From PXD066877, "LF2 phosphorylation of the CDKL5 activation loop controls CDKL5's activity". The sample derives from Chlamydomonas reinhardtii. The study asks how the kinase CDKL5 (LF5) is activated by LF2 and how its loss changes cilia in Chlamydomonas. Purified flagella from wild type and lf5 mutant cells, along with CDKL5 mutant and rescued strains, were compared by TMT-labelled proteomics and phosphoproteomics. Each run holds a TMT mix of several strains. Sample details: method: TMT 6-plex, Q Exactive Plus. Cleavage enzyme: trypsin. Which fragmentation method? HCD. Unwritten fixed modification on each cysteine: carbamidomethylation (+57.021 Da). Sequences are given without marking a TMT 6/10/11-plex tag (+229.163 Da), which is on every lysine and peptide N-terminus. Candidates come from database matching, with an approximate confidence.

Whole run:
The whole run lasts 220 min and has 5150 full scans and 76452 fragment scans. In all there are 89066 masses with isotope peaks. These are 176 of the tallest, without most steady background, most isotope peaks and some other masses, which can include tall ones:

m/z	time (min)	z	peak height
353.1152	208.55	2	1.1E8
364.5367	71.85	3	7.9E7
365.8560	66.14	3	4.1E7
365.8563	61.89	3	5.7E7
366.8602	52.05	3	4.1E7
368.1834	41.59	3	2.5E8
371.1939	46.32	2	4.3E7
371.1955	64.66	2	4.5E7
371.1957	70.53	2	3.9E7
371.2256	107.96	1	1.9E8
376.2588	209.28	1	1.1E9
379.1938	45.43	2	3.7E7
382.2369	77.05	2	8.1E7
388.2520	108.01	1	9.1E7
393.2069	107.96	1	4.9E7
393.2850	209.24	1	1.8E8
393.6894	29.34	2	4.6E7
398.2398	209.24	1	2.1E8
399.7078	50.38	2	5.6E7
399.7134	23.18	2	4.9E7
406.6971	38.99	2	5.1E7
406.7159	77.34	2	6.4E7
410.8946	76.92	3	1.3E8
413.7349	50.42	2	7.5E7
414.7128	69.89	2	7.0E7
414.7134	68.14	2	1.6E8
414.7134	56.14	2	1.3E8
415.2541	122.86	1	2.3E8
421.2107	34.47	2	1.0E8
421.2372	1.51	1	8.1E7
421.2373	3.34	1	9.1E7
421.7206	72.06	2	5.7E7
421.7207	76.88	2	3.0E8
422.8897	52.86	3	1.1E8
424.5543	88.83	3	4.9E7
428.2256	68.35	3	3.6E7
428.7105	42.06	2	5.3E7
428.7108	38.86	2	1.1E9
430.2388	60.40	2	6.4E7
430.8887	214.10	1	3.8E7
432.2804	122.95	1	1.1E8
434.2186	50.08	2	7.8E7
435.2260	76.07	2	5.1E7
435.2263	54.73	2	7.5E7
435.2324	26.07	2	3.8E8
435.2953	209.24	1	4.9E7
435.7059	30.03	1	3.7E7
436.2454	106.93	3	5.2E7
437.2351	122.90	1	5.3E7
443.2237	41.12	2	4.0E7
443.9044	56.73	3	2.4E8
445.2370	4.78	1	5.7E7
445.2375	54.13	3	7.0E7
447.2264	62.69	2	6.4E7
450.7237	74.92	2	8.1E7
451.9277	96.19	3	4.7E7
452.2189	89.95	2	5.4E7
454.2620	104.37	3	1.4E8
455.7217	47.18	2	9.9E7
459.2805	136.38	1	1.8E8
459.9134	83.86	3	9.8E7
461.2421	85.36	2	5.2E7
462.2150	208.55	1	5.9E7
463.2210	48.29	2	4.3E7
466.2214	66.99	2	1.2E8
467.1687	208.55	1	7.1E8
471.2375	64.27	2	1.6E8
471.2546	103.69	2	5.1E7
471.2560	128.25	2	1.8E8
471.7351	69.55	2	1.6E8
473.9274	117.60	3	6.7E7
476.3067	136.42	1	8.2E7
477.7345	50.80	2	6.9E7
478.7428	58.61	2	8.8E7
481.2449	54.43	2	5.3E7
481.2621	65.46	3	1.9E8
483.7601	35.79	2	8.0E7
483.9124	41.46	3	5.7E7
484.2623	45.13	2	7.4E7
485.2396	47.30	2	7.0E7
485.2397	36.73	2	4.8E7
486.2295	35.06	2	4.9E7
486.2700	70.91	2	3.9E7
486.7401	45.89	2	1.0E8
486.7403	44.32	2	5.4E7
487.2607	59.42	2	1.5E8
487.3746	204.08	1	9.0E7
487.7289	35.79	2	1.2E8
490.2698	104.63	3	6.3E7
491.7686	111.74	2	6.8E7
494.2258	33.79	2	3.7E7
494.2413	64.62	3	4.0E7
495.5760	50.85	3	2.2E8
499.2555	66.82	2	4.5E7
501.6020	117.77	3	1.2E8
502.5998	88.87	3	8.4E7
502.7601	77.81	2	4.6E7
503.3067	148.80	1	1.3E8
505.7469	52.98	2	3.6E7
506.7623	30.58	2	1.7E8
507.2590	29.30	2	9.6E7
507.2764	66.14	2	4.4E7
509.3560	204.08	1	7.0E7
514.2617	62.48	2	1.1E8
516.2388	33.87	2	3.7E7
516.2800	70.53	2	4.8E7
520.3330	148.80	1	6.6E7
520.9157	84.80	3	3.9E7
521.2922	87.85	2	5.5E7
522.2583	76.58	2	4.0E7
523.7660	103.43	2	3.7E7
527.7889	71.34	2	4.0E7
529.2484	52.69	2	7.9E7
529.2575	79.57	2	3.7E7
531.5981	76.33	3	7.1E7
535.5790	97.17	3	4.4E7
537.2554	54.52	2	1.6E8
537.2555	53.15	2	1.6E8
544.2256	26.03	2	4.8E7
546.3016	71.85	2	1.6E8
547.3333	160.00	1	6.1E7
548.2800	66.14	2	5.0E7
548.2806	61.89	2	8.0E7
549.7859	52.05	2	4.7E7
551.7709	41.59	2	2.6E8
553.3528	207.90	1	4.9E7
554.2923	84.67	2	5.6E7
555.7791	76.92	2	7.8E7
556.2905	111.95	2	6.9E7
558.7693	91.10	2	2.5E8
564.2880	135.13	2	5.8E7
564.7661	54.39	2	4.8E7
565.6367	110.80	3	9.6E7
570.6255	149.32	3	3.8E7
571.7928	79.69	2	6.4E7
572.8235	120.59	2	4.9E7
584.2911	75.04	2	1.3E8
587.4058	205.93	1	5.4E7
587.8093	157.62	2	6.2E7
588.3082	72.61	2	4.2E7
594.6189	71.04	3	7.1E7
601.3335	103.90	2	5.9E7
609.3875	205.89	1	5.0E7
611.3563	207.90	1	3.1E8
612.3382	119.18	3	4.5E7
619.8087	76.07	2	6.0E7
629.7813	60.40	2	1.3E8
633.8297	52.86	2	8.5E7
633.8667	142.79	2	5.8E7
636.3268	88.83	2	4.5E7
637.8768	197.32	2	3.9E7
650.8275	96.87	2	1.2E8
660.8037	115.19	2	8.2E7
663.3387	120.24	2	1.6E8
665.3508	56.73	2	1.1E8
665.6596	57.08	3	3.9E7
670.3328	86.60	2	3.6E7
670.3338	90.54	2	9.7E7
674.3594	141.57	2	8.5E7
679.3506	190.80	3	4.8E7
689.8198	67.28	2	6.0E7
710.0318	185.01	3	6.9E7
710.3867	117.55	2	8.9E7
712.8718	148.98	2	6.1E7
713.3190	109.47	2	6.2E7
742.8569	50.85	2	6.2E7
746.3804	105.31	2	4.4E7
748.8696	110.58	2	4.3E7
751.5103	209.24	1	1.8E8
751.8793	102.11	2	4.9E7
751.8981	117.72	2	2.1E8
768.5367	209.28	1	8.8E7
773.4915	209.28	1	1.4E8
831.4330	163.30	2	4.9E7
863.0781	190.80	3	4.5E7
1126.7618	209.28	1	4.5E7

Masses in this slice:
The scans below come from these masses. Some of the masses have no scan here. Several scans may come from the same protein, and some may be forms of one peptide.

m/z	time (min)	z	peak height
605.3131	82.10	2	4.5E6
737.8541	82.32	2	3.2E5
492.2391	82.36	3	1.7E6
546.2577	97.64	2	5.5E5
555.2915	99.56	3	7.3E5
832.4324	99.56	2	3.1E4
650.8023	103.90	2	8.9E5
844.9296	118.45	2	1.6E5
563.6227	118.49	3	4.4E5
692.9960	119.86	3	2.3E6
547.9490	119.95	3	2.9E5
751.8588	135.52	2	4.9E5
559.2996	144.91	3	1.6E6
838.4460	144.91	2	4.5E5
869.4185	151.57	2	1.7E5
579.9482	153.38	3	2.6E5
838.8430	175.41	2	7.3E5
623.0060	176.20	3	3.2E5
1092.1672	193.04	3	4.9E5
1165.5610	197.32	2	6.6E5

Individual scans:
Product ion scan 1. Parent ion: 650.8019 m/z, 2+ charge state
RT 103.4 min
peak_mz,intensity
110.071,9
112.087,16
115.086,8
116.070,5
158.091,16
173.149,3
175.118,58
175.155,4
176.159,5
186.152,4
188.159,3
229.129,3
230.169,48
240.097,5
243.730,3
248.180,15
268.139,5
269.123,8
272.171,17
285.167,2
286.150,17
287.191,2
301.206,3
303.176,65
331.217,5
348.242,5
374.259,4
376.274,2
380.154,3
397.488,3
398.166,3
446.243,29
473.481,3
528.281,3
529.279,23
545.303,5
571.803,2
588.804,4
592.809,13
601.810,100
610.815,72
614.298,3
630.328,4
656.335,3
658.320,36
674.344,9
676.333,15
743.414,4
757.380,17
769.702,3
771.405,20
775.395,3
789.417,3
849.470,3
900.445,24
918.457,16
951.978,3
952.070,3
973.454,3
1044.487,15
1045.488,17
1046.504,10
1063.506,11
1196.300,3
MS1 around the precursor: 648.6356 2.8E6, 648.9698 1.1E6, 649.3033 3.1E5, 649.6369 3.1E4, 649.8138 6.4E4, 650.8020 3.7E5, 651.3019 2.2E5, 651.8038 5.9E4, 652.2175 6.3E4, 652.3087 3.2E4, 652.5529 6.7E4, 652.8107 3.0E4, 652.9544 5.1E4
Shortlist:
1) TDT[+79.9663]ELEQR: confident, 99%
Interpreted peaks: 112.087 imm R-NH3, 158.091 y1-NH3, 175.118 y1, 230.169 intact tag, 285.167 y2-H2O, 286.150 y2-NH3, 303.176 y2, 331.217 b1, 446.243 b2, 528.281 y4-NH3, 529.279 b3-H3PO4, 545.303 y4, 601.810 precursor-H3PO4^2, 656.335 y5-H2O, 658.320 b4-H3PO4, 674.344 y5, 757.380 y6-H3PO4, 771.405 b5-H3PO4, 900.445 b6-H3PO4

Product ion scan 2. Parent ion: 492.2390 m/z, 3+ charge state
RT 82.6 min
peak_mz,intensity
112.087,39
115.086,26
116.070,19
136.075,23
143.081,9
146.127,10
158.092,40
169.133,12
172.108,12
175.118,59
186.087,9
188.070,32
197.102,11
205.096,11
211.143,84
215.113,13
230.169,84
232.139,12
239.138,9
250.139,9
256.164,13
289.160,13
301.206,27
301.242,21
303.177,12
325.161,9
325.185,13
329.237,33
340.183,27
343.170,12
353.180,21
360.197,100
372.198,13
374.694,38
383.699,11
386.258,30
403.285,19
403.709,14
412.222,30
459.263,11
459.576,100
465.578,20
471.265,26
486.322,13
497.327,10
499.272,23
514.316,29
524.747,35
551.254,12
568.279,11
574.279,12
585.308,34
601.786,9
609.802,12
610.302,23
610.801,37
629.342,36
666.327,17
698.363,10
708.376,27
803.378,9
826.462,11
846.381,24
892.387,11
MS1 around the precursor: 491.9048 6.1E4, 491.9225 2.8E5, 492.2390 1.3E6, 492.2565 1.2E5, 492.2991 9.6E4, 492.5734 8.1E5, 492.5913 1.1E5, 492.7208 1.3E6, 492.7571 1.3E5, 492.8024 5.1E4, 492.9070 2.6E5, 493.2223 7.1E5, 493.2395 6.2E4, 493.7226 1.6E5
Shortlist:
1) VGQDS[+79.9663]YRGAGR: confident, 99%
Interpreted peaks: 112.087 imm R-NH3, 136.075 imm Y, 158.092 y1-NH3, 175.118 y1, 186.087 internal GQ, 215.113 y2-NH3, 230.169 intact tag, 232.139 y2, 250.139 y5-NH3^2, 301.242 a1, 303.177 y3, 329.237 b1, 340.183 y6^2, 343.170 y4-NH3, 360.197 y4, 374.694 y7-H3PO4^2, 386.258 b2, 459.576 precursor-H3PO4^3, 486.322 a3, 499.272 y5-NH3, 514.316 b3, 524.747 y10-H3PO4^2, 629.342 b4, 698.363 b5-H3PO4

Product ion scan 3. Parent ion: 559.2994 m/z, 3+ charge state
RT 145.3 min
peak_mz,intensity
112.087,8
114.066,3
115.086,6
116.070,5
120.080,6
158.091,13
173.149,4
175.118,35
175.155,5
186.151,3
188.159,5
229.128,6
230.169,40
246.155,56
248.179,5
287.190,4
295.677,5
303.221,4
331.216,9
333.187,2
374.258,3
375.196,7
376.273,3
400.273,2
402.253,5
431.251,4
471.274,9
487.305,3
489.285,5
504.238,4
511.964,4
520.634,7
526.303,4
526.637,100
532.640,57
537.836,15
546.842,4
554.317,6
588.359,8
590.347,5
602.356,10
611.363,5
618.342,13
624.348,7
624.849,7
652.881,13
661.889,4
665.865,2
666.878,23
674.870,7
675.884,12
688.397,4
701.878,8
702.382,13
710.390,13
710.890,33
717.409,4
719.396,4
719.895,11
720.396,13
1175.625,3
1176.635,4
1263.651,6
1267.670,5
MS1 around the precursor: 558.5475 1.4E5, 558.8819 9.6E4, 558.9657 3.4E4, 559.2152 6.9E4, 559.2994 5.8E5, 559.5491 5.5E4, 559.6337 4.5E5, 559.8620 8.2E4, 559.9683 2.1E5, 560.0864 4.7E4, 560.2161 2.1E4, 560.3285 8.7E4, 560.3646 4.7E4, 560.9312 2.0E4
Shortlist:
1) TAS[+79.9663]FVKEEAR: confident, 99%
Interpreted peaks: 112.087 imm R-NH3, 120.080 imm F, 158.091 y1-NH3, 175.118 y1, 229.128 y2-NH3, 230.169 intact tag, 246.155 y2, 303.221 a1, 331.216 b1, 374.258 a2, 375.196 y3, 402.253 b2, 431.251 y5^2, 471.274 b3-H3PO4, 487.305 internal KE, 504.238 y4, 526.637 precursor-H3PO4^3, 537.836 b6-H3PO4^2, 554.317 y7^2, 602.356 b7-H3PO4^2, 618.342 b4-H3PO4, 624.348 y9-H3PO4^2, 624.849 y9-H3PO4^2 isotope, 666.878 b8-H3PO4^2, 717.409 b5-H3PO4

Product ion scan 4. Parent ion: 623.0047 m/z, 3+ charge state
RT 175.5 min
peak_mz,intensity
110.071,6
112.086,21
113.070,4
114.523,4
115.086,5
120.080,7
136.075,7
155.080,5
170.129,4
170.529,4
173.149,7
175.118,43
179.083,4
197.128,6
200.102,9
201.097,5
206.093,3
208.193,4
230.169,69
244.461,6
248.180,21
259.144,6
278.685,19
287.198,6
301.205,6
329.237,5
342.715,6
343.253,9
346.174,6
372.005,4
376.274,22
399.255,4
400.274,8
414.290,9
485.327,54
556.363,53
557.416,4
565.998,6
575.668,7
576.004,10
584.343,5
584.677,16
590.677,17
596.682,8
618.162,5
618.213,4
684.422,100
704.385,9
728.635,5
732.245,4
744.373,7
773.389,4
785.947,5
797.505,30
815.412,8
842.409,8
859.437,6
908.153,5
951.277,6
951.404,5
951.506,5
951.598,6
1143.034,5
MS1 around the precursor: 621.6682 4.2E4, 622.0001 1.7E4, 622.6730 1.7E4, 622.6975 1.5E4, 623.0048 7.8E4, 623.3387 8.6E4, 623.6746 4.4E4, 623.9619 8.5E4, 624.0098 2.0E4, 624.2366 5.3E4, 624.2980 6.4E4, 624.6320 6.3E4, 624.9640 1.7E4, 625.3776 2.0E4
Shortlist:
1) IAAAQLLATTS[+79.9663]GRER: tentative, 55%
2) IAAAQLLATT[+79.9663]SGRER: doubtful, 25%
3) IAAAQLLAT[+79.9663]TSGRER: doubtful, 20%
The peaks do not settle the modification site.
Interpreted peaks (top candidate): 112.086 imm R-NH3, 175.118 y1, 200.102 internal AQ, 230.169 intact tag, 259.144 y4^2, 343.253 b1, 399.255 internal LLAT, 414.290 b2, 485.327 b3, 556.363 b4, 684.422 b5, 797.505 b6, 859.437 y8-H3PO4

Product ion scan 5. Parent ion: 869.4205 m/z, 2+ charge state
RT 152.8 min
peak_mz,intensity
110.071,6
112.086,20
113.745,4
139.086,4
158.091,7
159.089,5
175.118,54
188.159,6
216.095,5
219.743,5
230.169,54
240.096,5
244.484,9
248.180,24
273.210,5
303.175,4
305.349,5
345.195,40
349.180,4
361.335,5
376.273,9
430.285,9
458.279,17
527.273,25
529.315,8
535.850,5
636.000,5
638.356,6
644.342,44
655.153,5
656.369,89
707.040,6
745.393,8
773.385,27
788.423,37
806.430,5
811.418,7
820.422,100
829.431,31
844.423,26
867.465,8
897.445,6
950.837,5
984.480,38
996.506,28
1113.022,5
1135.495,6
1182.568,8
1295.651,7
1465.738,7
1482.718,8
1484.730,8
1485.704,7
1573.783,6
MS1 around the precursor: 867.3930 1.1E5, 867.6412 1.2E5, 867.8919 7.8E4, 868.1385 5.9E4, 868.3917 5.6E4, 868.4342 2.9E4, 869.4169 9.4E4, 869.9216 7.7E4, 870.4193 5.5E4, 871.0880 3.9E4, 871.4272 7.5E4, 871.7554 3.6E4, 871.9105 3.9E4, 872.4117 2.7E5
Shortlist:
1) DIADEAAS[+79.9663]PPISSR: confident, 99%
Interpreted peaks: 112.086 imm R-NH3, 158.091 y1-NH3, 175.118 y1, 230.169 intact tag, 345.195 b1, 349.180 y3, 430.285 a2, 458.279 b2, 529.315 b3, 638.356 y6-H2O, 644.342 b4, 656.369 y6, 745.393 a5, 773.385 b5, 820.422 precursor-H3PO4^2, 844.423 b6, 867.465 y9-H3PO4, 897.445 b7-H2O, 984.480 b8-H3PO4, 996.506 y10-H3PO4, 1182.568 y12-H3PO4, 1295.651 y13-H3PO4, 1465.738 b13-H3PO4

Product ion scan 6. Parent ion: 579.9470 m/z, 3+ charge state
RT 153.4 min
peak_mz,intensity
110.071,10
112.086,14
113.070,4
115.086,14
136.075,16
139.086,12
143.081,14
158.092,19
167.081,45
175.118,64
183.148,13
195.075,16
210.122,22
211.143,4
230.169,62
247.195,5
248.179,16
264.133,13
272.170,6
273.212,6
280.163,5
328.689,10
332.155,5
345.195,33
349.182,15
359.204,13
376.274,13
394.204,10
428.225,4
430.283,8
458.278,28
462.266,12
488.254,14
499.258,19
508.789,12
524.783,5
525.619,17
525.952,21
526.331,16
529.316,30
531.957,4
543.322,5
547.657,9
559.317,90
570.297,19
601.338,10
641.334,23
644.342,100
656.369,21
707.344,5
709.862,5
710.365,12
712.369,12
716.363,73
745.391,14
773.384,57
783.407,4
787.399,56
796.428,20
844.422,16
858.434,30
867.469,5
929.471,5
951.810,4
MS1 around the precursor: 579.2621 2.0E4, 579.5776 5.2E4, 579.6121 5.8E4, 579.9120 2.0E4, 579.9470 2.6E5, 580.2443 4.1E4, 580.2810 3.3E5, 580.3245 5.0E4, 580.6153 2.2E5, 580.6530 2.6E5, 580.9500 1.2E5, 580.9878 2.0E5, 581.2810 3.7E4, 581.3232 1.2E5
The same neutral mass as scan 5, at another charge. The peaks in common include that scan's b2, b3, b4, b5, b6, y1, y3 and y6.
Shortlist:
1) DIADEAAS[+79.9663]PPISSR: confident, 99%
Interpreted peaks: 112.086 imm R-NH3, 115.086 internal AA-CO, 143.081 internal AA, 158.092 y1-NH3, 175.118 y1, 183.148 internal PI-CO, 211.143 internal PI, 230.169 intact tag, 280.163 y5^2, 328.689 y6^2, 332.155 y3-NH3, 345.195 b1, 349.182 y3, 430.283 a2, 458.278 b2, 462.266 y4, 529.316 b3, 559.317 y5, 644.342 b4, 656.369 y6, 745.391 a5, 773.384 b5, 796.428 y8-H3PO4, 844.422 b6, 867.469 y9-H3PO4

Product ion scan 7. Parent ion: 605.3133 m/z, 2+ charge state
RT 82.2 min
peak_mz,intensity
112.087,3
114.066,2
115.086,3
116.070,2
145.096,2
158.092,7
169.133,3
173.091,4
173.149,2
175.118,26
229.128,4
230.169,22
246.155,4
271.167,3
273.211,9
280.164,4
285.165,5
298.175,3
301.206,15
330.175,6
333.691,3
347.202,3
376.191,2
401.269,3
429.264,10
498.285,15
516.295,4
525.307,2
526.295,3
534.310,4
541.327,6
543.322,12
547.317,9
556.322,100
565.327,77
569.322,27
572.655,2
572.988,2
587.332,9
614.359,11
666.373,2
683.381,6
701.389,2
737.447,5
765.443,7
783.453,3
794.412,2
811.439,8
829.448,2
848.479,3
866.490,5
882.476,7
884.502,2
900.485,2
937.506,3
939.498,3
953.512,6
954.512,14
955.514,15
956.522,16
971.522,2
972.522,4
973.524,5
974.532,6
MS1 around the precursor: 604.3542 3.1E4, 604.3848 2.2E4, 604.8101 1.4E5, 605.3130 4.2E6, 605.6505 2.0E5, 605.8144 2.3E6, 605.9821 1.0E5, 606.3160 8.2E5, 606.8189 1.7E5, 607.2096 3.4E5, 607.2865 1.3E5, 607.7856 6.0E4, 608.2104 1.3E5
Shortlist:
1) AQS[+79.9663]APVTAR: confident, 99%
Interpreted peaks: 112.087 imm R-NH3, 145.096 internal TA-CO, 158.092 y1-NH3, 173.091 internal TA, 175.118 y1, 229.128 y2-NH3, 230.169 intact tag, 246.155 y2, 273.211 a1, 280.164 internal PVT-H2O, 298.175 internal PVT, 301.206 b1, 330.175 y3-NH3, 347.202 y3, 401.269 a2, 429.264 b2, 498.285 b3-H3PO4, 525.307 y5-H2O, 526.295 y5-NH3, 543.322 y5, 556.322 precursor-H3PO4^2, 569.322 b4-H3PO4, 614.359 y6, 666.373 b5-H3PO4, 683.381 y7-H3PO4, 765.443 b6-H3PO4, 811.439 y8-H3PO4, 866.490 b7-H3PO4

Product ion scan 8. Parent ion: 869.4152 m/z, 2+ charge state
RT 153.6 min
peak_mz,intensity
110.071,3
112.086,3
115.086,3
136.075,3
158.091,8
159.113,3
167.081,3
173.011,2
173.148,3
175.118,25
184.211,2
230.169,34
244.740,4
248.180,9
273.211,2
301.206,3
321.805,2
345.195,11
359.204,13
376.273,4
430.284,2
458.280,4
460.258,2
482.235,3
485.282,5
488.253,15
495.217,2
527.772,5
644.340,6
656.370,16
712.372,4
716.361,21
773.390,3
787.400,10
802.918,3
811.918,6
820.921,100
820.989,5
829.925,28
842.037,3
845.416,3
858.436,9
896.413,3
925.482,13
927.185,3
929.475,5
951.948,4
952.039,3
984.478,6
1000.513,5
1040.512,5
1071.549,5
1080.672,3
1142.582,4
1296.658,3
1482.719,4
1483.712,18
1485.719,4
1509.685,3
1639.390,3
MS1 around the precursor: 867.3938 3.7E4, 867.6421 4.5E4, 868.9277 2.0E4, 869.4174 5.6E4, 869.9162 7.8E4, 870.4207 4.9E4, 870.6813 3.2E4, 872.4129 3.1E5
Same neutral mass as scan 6, in a different charge state and at about the same time. Recurring here: scan 6's b1, b2, b4, b5, y1 and y6.
Shortlist:
1) DIADEAAS[+79.9663]PPISSR: fairly confident, 90%
Interpreted peaks: 112.086 imm R-NH3, 158.091 y1-NH3, 175.118 y1, 230.169 intact tag, 345.195 b1, 430.284 a2, 458.280 b2, 644.340 b4, 656.370 y6, 773.390 b5, 984.478 b8-H3PO4

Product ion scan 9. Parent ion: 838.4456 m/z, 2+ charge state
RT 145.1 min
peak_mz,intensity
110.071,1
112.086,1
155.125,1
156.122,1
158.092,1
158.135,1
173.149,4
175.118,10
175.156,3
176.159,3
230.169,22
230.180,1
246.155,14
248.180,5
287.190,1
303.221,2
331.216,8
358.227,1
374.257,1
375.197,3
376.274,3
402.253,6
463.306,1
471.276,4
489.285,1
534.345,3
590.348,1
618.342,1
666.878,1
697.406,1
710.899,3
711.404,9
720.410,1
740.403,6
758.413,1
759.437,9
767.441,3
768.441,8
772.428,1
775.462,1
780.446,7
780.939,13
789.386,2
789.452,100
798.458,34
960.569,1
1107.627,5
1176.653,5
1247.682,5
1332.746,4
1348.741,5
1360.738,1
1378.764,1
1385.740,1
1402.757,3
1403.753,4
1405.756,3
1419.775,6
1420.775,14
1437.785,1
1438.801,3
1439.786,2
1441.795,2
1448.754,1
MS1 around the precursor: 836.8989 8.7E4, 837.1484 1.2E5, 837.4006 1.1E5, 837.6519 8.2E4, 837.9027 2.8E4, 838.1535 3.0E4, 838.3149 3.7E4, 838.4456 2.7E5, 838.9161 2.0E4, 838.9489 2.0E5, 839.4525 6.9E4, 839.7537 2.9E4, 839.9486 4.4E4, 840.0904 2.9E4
The same neutral mass as scan 3, at another charge and at about the same time. Shared peaks include that scan's b1, b2, y1, y2 and y3.
Shortlist:
1) TAS[+79.9663]FVKEEAR: confident, 99%
Interpreted peaks: 112.086 imm R-NH3, 158.092 y1-NH3, 175.118 y1, 230.169 intact tag, 246.155 y2, 303.221 a1, 331.216 b1, 374.257 a2, 375.197 y3, 402.253 b2, 471.276 b3-H3PO4, 618.342 b4-H3PO4, 666.878 b8-H3PO4^2, 789.452 precursor-H3PO4^2, 960.569 y6, 1107.627 y7, 1176.653 y8-H3PO4, 1247.682 y9-H3PO4, 1332.746 b8-H3PO4

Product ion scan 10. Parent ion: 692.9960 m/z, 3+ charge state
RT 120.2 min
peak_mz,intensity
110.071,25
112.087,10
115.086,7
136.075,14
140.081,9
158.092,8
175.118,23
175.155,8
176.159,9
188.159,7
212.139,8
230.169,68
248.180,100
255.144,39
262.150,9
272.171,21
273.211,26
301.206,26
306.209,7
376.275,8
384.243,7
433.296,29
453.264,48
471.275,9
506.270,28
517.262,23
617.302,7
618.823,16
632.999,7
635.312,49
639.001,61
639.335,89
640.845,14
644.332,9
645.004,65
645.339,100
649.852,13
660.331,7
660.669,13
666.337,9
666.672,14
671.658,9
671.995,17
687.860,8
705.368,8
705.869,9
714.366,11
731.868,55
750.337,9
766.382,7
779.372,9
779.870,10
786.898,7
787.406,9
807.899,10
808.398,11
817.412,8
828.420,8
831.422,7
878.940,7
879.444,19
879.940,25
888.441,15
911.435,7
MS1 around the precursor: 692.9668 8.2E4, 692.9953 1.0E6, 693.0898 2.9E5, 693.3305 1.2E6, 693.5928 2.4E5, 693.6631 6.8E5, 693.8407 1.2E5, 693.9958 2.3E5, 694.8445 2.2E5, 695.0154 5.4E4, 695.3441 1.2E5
Shortlist:
1) AM[+15.9949]S[+79.9663]PEKEDEYAPR: confident, 99%
Interpreted peaks: 112.087 imm R-NH3, 136.075 imm Y, 158.092 y1-NH3, 175.118 y1, 230.169 intact tag, 255.144 y2-NH3, 272.171 y2, 273.211 a1, 301.206 b1, 384.243 b2-CH4SO, 506.270 y4, 517.262 b3-H3PO4, 617.302 y5-H2O, 618.823 y8^2, 635.312 y5, 660.331 precursor-H3PO4^3, 660.669 precursor-H3PO4^3 isotope, 671.658 precursor-CH4SO^3, 671.995 precursor-CH4SO^3 isotope, 731.868 y10^2, 750.337 y6, 766.382 y11-H3PO4^2

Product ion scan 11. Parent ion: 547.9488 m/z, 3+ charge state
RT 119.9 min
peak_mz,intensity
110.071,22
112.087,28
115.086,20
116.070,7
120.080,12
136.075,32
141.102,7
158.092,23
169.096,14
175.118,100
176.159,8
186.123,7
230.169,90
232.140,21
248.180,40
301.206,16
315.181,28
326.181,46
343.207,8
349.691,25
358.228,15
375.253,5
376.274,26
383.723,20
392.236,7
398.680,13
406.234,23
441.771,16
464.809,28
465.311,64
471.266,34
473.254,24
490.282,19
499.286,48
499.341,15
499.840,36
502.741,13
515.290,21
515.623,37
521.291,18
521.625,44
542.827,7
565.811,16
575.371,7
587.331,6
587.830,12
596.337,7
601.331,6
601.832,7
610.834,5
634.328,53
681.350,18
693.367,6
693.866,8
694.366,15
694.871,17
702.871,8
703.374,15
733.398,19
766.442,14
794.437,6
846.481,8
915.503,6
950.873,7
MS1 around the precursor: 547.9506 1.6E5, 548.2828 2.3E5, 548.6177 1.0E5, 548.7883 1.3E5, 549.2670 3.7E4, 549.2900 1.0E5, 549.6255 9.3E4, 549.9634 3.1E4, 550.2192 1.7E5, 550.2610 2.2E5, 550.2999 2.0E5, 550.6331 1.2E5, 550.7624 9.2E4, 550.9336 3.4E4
Shortlist:
1) AGDRS[+79.9663]LVYGAPAR: confident, 99%
Interpreted peaks: 112.087 imm R-NH3, 136.075 imm Y, 158.092 y1-NH3, 175.118 y1, 230.169 intact tag, 301.206 b1, 315.181 b4^2, 326.181 y3-NH3, 343.207 y3, 349.691 b5-H3PO4^2, 358.228 b2, 398.680 b5^2, 406.234 b6-H3PO4^2, 471.266 y5, 473.254 b3, 515.290 precursor-H3PO4^3, 515.623 precursor-H3PO4^3 isotope, 565.811 b9-H3PO4^2, 601.331 b10-H3PO4^2, 601.832 b10-H3PO4^2 isotope, 634.328 y6, 733.398 y7, 846.481 y8, 915.503 y9-H3PO4

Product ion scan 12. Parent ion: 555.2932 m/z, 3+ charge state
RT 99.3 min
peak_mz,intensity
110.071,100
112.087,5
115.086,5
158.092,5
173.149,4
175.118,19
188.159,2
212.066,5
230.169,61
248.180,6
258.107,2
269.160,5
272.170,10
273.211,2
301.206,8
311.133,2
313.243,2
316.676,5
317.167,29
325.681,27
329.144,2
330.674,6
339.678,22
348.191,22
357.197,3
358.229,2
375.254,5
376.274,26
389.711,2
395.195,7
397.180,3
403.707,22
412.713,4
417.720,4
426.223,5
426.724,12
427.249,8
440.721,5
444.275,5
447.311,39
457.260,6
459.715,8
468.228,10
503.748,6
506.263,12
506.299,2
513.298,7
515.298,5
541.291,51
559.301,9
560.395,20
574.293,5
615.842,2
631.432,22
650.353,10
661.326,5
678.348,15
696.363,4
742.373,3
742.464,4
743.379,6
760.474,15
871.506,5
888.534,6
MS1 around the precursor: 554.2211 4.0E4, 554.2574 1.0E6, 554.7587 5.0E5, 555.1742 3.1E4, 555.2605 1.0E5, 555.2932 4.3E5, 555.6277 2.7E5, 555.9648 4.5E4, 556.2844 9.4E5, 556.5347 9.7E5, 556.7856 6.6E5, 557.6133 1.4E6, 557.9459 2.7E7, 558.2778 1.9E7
Shortlist:
1) AGS[+79.9663]NHQEALAK: confident, 99%
Interpreted peaks: 110.071 imm H, 230.169 intact tag, 258.107 internal QE, 273.211 a1, 301.206 b1, 311.133 internal QEA-H2O, 329.144 internal QEA, 339.678 b5-H3PO4^2, 358.229 b2, 376.274 y1, 403.707 b6-H3PO4^2, 427.249 b3-H3PO4, 447.311 y2, 468.228 b7-H3PO4^2, 503.748 b8-H3PO4^2, 513.298 y7^2, 541.291 b4-H3PO4, 560.395 y3, 631.432 y4, 678.348 b5-H3PO4, 742.464 y5-H2O, 760.474 y5, 871.506 y6-NH3, 888.534 y6

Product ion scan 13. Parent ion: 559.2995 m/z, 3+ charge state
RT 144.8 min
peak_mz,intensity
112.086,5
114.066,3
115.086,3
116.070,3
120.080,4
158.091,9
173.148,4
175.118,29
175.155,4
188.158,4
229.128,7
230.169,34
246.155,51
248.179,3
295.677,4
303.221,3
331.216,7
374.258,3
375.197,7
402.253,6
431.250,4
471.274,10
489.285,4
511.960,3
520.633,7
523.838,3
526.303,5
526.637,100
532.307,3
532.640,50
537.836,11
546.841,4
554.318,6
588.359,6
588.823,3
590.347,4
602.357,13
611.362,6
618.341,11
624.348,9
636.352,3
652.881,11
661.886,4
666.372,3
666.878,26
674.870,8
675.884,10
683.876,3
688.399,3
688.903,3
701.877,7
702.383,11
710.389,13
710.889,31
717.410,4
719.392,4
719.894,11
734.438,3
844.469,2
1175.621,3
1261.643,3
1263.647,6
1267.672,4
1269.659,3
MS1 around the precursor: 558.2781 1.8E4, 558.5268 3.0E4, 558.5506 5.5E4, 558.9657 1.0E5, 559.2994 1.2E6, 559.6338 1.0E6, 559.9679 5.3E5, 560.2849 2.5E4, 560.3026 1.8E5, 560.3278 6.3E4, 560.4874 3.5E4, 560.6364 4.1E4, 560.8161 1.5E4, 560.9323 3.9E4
The same neutral mass as scan 9, at another charge and at about the same time. The peaks in common include that scan's b1, b2, y1, y2 and y3.
Shortlist:
1) TAS[+79.9663]FVKEEAR: confident, 99%
Interpreted peaks: 112.086 imm R-NH3, 120.080 imm F, 158.091 y1-NH3, 175.118 y1, 229.128 y2-NH3, 230.169 intact tag, 246.155 y2, 303.221 a1, 331.216 b1, 374.258 a2, 375.197 y3, 402.253 b2, 431.250 y5^2, 471.274 b3-H3PO4, 526.637 precursor-H3PO4^3, 537.836 b6-H3PO4^2, 554.318 y7^2, 588.823 y8-H3PO4^2, 602.357 b7-H3PO4^2, 618.341 b4-H3PO4, 624.348 y9-H3PO4^2, 666.878 b8-H3PO4^2, 717.410 b5-H3PO4, 844.469 y5-NH3

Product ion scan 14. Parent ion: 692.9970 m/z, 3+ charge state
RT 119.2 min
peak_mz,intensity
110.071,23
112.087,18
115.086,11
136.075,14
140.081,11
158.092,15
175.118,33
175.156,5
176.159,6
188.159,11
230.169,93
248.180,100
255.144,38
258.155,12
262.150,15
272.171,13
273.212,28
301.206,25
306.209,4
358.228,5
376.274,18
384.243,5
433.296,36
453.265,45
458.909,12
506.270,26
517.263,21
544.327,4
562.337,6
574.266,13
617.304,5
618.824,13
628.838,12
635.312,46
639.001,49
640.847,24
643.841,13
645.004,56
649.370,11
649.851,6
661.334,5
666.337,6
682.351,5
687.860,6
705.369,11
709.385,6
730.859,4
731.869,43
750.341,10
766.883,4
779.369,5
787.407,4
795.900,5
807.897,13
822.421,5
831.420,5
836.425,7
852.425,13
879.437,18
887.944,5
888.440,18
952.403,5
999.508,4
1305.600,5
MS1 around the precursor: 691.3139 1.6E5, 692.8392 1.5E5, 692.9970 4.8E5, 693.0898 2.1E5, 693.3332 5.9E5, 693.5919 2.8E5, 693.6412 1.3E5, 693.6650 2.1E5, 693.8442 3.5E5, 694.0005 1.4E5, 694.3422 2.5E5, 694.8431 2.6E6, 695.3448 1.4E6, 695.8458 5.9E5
The same precursor as scan 10. Recurring here: scan 10's b1, y1, y2, y4, y5, y6, y8^2 and y10^2.
Shortlist:
1) AM[+15.9949]S[+79.9663]PEKEDEYAPR: confident, 99%
Interpreted peaks: 112.087 imm R-NH3, 136.075 imm Y, 158.092 y1-NH3, 175.118 y1, 230.169 intact tag, 255.144 y2-NH3, 272.171 y2, 273.212 a1, 301.206 b1, 384.243 b2-CH4SO, 506.270 y4, 517.263 b3-H3PO4, 617.304 y5-H2O, 618.824 y8^2, 635.312 y5, 731.869 y10^2, 750.341 y6

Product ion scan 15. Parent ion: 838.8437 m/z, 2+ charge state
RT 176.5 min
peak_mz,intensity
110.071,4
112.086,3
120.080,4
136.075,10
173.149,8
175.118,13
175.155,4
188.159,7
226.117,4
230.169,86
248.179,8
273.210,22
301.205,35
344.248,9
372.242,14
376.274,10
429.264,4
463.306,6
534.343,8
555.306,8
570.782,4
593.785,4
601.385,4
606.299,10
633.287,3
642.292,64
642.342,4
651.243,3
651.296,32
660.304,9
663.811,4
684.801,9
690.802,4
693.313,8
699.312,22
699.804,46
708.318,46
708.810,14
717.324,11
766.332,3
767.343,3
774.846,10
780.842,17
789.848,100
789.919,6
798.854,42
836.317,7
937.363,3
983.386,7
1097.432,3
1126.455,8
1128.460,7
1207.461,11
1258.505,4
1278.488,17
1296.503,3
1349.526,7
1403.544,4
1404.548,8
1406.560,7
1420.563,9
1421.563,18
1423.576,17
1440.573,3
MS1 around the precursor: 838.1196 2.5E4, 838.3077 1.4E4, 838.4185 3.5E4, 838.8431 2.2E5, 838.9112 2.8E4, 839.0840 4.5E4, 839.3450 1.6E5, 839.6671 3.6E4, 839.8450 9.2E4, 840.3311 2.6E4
Shortlist: none found

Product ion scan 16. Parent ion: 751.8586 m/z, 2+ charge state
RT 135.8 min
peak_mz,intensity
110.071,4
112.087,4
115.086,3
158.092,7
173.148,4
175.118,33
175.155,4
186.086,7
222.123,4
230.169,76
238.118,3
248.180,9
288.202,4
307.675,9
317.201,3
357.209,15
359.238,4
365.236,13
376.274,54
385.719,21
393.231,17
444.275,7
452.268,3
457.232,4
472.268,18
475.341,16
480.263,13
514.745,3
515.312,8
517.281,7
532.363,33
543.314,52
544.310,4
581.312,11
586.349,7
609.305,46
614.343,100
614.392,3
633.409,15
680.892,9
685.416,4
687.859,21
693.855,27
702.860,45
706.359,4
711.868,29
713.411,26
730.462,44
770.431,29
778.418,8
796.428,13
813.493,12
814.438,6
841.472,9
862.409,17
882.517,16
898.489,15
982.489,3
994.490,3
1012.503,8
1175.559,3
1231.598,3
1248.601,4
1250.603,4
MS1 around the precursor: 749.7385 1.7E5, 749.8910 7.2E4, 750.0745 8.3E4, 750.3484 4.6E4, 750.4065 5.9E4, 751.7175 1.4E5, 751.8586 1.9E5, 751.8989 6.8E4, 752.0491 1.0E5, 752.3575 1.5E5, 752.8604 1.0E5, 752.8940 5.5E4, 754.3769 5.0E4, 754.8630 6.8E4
Shortlist:
1) YSEPSS[+79.9663]PSALR: fairly confident, 90%
2) YSEPS[+79.9663]SPSALR: doubtful, 10%
The peaks do not settle the modification site.
Interpreted peaks (top candidate): 112.087 imm R-NH3, 158.092 y1-NH3, 175.118 y1, 230.169 intact tag, 288.202 y2, 359.238 y3, 365.236 a1, 393.231 b1, 452.268 a2, 480.263 b2, 581.312 a3, 609.305 b3, 702.860 precursor-H3PO4^2, 706.359 b4, 796.428 y8-H3PO4, 862.409 b6-H3PO4, 1012.503 y10-H3PO4

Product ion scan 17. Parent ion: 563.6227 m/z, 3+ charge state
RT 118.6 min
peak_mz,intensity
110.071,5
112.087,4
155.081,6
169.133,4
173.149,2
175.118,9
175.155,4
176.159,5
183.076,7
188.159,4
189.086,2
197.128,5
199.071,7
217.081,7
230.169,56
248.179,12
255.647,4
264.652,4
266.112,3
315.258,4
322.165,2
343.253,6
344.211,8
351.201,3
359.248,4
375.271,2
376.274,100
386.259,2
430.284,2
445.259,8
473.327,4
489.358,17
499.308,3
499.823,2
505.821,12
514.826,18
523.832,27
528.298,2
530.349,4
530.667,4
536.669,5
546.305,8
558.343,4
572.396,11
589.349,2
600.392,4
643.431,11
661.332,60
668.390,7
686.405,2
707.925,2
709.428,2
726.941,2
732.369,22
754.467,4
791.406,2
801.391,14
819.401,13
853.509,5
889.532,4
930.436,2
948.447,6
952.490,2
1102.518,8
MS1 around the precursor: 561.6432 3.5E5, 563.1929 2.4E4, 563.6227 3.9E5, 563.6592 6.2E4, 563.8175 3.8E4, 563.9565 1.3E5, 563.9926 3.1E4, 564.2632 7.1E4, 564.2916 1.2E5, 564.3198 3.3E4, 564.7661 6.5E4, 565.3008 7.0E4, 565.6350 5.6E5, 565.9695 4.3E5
Shortlist:
1) NTTDASEAT[+79.9663]IK: confident, 99%
Interpreted peaks: 189.086 internal TD-CO, 199.071 internal TD-H2O, 217.081 internal TD, 230.169 intact tag, 344.211 b1, 359.248 y1-NH3, 376.274 y1, 445.259 b2, 489.358 y2, 528.298 b3-H2O, 546.305 b3, 572.396 y3-H3PO4, 643.431 y4-H3PO4, 661.332 b4, 732.369 b5, 791.406 a6, 801.391 b6-H2O, 819.401 b6, 930.436 b7-H2O, 948.447 b7, 1102.518 b9-H3PO4

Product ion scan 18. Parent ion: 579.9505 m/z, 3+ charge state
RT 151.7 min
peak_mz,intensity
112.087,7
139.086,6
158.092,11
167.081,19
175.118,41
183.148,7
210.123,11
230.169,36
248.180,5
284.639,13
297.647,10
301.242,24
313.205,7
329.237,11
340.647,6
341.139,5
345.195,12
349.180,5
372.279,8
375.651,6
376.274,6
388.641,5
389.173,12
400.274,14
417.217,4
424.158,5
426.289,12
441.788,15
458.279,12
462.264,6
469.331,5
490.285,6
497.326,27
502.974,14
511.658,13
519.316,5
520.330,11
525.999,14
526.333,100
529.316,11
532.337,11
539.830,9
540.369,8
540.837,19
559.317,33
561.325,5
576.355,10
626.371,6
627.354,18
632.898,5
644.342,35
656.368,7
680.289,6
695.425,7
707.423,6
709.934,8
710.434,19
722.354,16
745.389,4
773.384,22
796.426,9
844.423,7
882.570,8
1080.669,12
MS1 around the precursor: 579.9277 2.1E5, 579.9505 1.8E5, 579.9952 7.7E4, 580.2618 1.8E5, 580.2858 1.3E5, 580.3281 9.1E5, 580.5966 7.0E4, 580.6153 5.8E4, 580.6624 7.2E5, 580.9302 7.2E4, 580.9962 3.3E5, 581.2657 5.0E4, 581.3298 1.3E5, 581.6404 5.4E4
The same neutral mass as scan 5, in a different charge state. Shared peaks include that scan's b2, b3, b4, b5, b6, y1, y3 and y6.
Shortlist:
1) DIADEAAS[+79.9663]PPISSR: fairly confident, 90%
Interpreted peaks: 112.087 imm R-NH3, 158.092 y1-NH3, 175.118 y1, 230.169 intact tag, 345.195 b1, 349.180 y3, 458.279 b2, 462.264 y4, 529.316 b3, 559.317 y5, 644.342 b4, 656.368 y6, 745.389 a5, 773.384 b5, 796.426 y8-H3PO4, 844.423 b6

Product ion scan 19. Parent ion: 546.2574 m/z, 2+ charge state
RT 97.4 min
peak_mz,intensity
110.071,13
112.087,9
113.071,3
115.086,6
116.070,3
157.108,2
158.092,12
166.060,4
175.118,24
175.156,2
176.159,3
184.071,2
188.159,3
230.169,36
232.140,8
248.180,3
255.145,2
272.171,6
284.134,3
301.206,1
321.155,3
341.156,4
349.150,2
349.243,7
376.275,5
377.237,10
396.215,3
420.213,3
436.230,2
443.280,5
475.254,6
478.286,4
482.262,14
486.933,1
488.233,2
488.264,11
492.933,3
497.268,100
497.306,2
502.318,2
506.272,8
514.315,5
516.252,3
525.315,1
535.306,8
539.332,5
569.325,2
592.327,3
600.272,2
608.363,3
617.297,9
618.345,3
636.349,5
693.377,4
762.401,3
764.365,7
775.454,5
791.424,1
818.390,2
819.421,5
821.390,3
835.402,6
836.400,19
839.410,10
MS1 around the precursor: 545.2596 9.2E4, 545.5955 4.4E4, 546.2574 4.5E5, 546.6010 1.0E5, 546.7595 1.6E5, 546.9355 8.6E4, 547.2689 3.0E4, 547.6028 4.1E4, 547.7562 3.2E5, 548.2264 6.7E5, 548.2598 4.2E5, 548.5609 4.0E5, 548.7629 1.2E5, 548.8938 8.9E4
Shortlist:
1) FTGTGS[+79.9663]GR: fairly confident, 90%
Interpreted peaks: 112.087 imm R-NH3, 157.108 y1-H2O, 158.092 y1-NH3, 175.118 y1, 230.169 intact tag, 232.140 y2, 349.243 a1, 377.237 b1, 478.286 b2, 497.268 precursor-H3PO4^2, 516.252 y6-H3PO4, 535.306 b3, 608.363 a4, 617.297 y7-H3PO4, 618.345 b4-H2O, 636.349 b4, 693.377 b5, 762.401 b6-H3PO4, 819.421 b7-H3PO4

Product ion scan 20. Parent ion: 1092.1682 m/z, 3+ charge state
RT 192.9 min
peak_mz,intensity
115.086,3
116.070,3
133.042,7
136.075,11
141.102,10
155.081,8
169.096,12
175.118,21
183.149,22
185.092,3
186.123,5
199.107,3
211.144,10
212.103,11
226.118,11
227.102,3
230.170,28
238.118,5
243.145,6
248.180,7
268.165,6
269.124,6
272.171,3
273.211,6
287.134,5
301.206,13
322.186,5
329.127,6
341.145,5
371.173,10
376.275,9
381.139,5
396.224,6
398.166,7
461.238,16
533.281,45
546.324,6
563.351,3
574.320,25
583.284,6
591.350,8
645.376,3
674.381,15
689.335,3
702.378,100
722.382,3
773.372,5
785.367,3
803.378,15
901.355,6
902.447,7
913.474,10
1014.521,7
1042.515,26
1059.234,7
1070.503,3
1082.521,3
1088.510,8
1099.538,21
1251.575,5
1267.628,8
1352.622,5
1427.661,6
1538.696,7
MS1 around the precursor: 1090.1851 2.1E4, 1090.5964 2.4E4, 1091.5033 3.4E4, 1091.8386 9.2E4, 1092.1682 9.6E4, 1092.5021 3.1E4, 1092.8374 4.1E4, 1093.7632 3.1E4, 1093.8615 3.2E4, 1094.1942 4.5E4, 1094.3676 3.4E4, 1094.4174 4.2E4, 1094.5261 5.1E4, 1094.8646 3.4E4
Shortlist:
1) ACLQPNEGPACPIGQTYGEVGGSS[+79.9663]PNFR isolated at M+2: fairly confident, 85%
2) ACLQPNEGPACPIGQTYGEVGGS[+79.9663]SPNFR isolated at M+2: doubtful, 15%
The peaks do not settle the modification site.
Interpreted peaks (top candidate): 133.042 imm C(cam), 136.075 imm Y, 141.102 internal PA-CO, 155.081 internal GP, 169.096 internal PA, 175.118 y1, 183.149 internal PI-CO, 211.144 internal PI, 212.103 internal PN, 226.118 internal QP, 230.170 intact tag, 268.165 internal PIG, 269.124 internal GQT-H2O, 273.211 a1, 287.134 internal GQT, 301.206 b1, 322.186 y2, 329.127 internal PAC, 341.145 internal PNE, 371.173 internal CPI, 396.224 internal PIGQ, 398.166 internal PNEG, 461.238 b2, 533.281 y4, 546.324 a3, 574.320 b3, 674.381 a4, 689.335 y6-H3PO4, 702.378 b4, 803.378 y8-H3PO4, 901.355 y8, 902.447 y9-H3PO4, 913.474 b6, 1014.521 a7, 1042.515 b7, 1088.510 y11-H3PO4, 1099.538 b8, 1251.575 y12-H3PO4, 1267.628 b10, 1352.622 y13-H3PO4, 1427.661 b11

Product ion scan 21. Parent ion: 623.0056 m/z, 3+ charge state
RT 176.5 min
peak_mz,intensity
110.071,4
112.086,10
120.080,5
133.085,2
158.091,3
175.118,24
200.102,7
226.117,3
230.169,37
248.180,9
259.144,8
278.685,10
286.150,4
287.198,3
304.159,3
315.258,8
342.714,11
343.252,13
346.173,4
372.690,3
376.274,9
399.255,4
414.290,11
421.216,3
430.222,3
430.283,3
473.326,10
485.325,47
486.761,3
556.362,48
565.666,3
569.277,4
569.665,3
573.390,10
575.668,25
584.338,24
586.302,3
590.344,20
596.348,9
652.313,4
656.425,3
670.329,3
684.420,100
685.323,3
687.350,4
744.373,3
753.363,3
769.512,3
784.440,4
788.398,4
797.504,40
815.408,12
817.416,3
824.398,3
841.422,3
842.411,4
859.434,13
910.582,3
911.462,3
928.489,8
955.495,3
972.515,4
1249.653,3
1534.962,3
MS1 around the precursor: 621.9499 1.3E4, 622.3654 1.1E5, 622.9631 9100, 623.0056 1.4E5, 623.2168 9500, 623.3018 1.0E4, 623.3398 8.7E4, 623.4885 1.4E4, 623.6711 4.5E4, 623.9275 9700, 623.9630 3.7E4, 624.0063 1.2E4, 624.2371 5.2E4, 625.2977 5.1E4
Shortlist:
1) IAAAQLLATTS[+79.9663]GRER: fairly confident, 85%
2) IAAAQLLATT[+79.9663]SGRER: doubtful, 10%
The peaks do not settle the modification site.
Interpreted peaks (top candidate): 112.086 imm R-NH3, 158.091 y1-NH3, 175.118 y1, 200.102 internal AQ, 230.169 intact tag, 259.144 y4^2, 286.150 y2-H2O, 304.159 y2, 315.258 a1, 343.252 b1, 399.255 internal LLAT, 414.290 b2, 430.222 y8-H3PO4^2, 485.325 b3, 486.761 y9-H3PO4^2, 556.362 b4, 586.302 y5-H3PO4, 590.344 precursor-H3PO4^3, 656.425 a5, 684.420 b5, 687.350 y6-H3PO4, 769.512 a6, 788.398 y7-H3PO4, 797.504 b6, 859.434 y8-H3PO4, 910.582 b7, 972.515 y9-H3PO4

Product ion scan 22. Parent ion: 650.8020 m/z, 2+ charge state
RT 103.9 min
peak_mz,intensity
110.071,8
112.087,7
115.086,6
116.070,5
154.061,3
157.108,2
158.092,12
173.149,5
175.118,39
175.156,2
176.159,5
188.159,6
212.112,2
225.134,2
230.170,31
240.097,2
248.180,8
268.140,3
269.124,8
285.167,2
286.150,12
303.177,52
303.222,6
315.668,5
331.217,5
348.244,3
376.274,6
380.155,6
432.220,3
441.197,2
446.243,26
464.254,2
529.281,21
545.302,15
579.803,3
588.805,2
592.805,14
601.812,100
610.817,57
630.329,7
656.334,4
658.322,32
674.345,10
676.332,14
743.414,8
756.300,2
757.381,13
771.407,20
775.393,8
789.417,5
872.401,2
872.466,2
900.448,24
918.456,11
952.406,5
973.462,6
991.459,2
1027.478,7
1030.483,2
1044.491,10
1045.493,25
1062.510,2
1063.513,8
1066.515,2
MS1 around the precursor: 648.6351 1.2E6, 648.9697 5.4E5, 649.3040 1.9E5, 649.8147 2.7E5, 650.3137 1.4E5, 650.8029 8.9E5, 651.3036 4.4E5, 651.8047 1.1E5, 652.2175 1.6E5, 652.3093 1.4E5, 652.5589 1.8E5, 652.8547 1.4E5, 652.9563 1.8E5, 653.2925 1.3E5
Same precursor as scan 1. Shared peaks include that scan's b1, b2, y1, y2, y4 and y5.
Shortlist:
1) TDT[+79.9663]ELEQR: confident, 99%
Interpreted peaks: 112.087 imm R-NH3, 157.108 y1-H2O, 158.092 y1-NH3, 175.118 y1, 230.170 intact tag, 285.167 y2-H2O, 286.150 y2-NH3, 303.177 y2, 303.222 a1, 331.217 b1, 432.220 y3, 446.243 b2, 529.281 b3-H3PO4, 545.302 y4, 601.812 precursor-H3PO4^2, 656.334 y5-H2O, 658.322 b4-H3PO4, 674.345 y5, 756.300 b4, 757.381 y6-H3PO4, 771.407 b5-H3PO4, 872.401 y7-H3PO4, 900.448 b6-H3PO4

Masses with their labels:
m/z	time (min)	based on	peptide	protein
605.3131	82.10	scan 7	AQS[+79.9663]APVTAR	Uncharacterized protein (A8IEU5)
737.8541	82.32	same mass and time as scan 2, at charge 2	VGQDS[+79.9663]YRGAGR	Uncharacterized protein (A8IKV8)
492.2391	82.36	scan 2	VGQDS[+79.9663]YRGAGR	Uncharacterized protein (A8IKV8)
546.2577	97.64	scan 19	FTGTGS[+79.9663]GR	Voltage-gated Ca2+ channel, alpha subunit (A0A2K3CQ96)
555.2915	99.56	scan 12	AGS[+79.9663]NHQEALAK	Voltage-gated Ca2+ channel, alpha subunit (A0A2K3CQ96)
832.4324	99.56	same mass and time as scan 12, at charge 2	AGS[+79.9663]NHQEALAK	Voltage-gated Ca2+ channel, alpha subunit (A0A2K3CQ96)
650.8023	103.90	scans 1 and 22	TDT[+79.9663]ELEQR	Voltage-gated Ca2+ channel, alpha subunit (A0A2K3CQ96)
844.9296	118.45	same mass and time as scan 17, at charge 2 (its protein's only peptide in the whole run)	NTTDASEAT[+79.9663]IK	Protein kinase domain-containing protein (A0A2K3DBF5) (rests on one peptide)
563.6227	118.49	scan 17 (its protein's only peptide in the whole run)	NTTDASEAT[+79.9663]IK	Protein kinase domain-containing protein (A0A2K3DBF5) (rests on one peptide)
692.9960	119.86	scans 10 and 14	AM[+15.9949]S[+79.9663]PEKEDEYAPR	Voltage-gated Ca2+ channel, alpha subunit (A0A2K3CQ96)
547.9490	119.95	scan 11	AGDRS[+79.9663]LVYGAPAR	Uncharacterized protein (A8IKV8)
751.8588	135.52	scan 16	YSEPSS[+79.9663]PSALR (site uncertain)	Uncharacterized protein (A8IEU5)
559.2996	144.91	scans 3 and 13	TAS[+79.9663]FVKEEAR	Voltage-gated Ca2+ channel, alpha subunit (A0A2K3CQ96)
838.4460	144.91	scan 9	TAS[+79.9663]FVKEEAR	Voltage-gated Ca2+ channel, alpha subunit (A0A2K3CQ96)
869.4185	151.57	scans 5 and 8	DIADEAAS[+79.9663]PPISSR	Uncharacterized protein (A8IEU5)
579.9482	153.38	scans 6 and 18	DIADEAAS[+79.9663]PPISSR	Uncharacterized protein (A8IEU5)
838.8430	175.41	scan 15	unassigned	-
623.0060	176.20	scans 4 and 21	IAAAQLLATTS[+79.9663]GRER (site uncertain)	Uncharacterized protein (A8IEU5)
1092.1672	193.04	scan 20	ACLQPNEGPACPIGQTYGEVGGSS[+79.9663]PNFR isolated at M+2 (site uncertain)	Uncharacterized protein (A8IKV8)
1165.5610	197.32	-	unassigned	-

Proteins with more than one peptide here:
- Scans 1, 3, 9, 10, 12, 13, 14, 19 and 22: 5 peptides of Voltage-gated Ca2+ channel, alpha subunit (CHLRE_17g720600v5, A0A2K3CQ96). These scans cover residues 86-98, 860-869, 939-946, 1778-1785 and 1988-1998 of its 2253 residues.
- Scans 2, 11 and 20: 3 peptides of Uncharacterized protein (CHLRE_12g511750v5, A8IKV8). These scans cover residues 6-33 and 197-220 of its 287 residues.
- Scans 4, 5, 6, 7, 8, 16, 18 and 21: 4 peptides of Uncharacterized protein (CHLRE_03g169750v5, A8IEU5). These scans cover residues 184-197, 435-445, 454-468 and 545-553 of its 606 residues.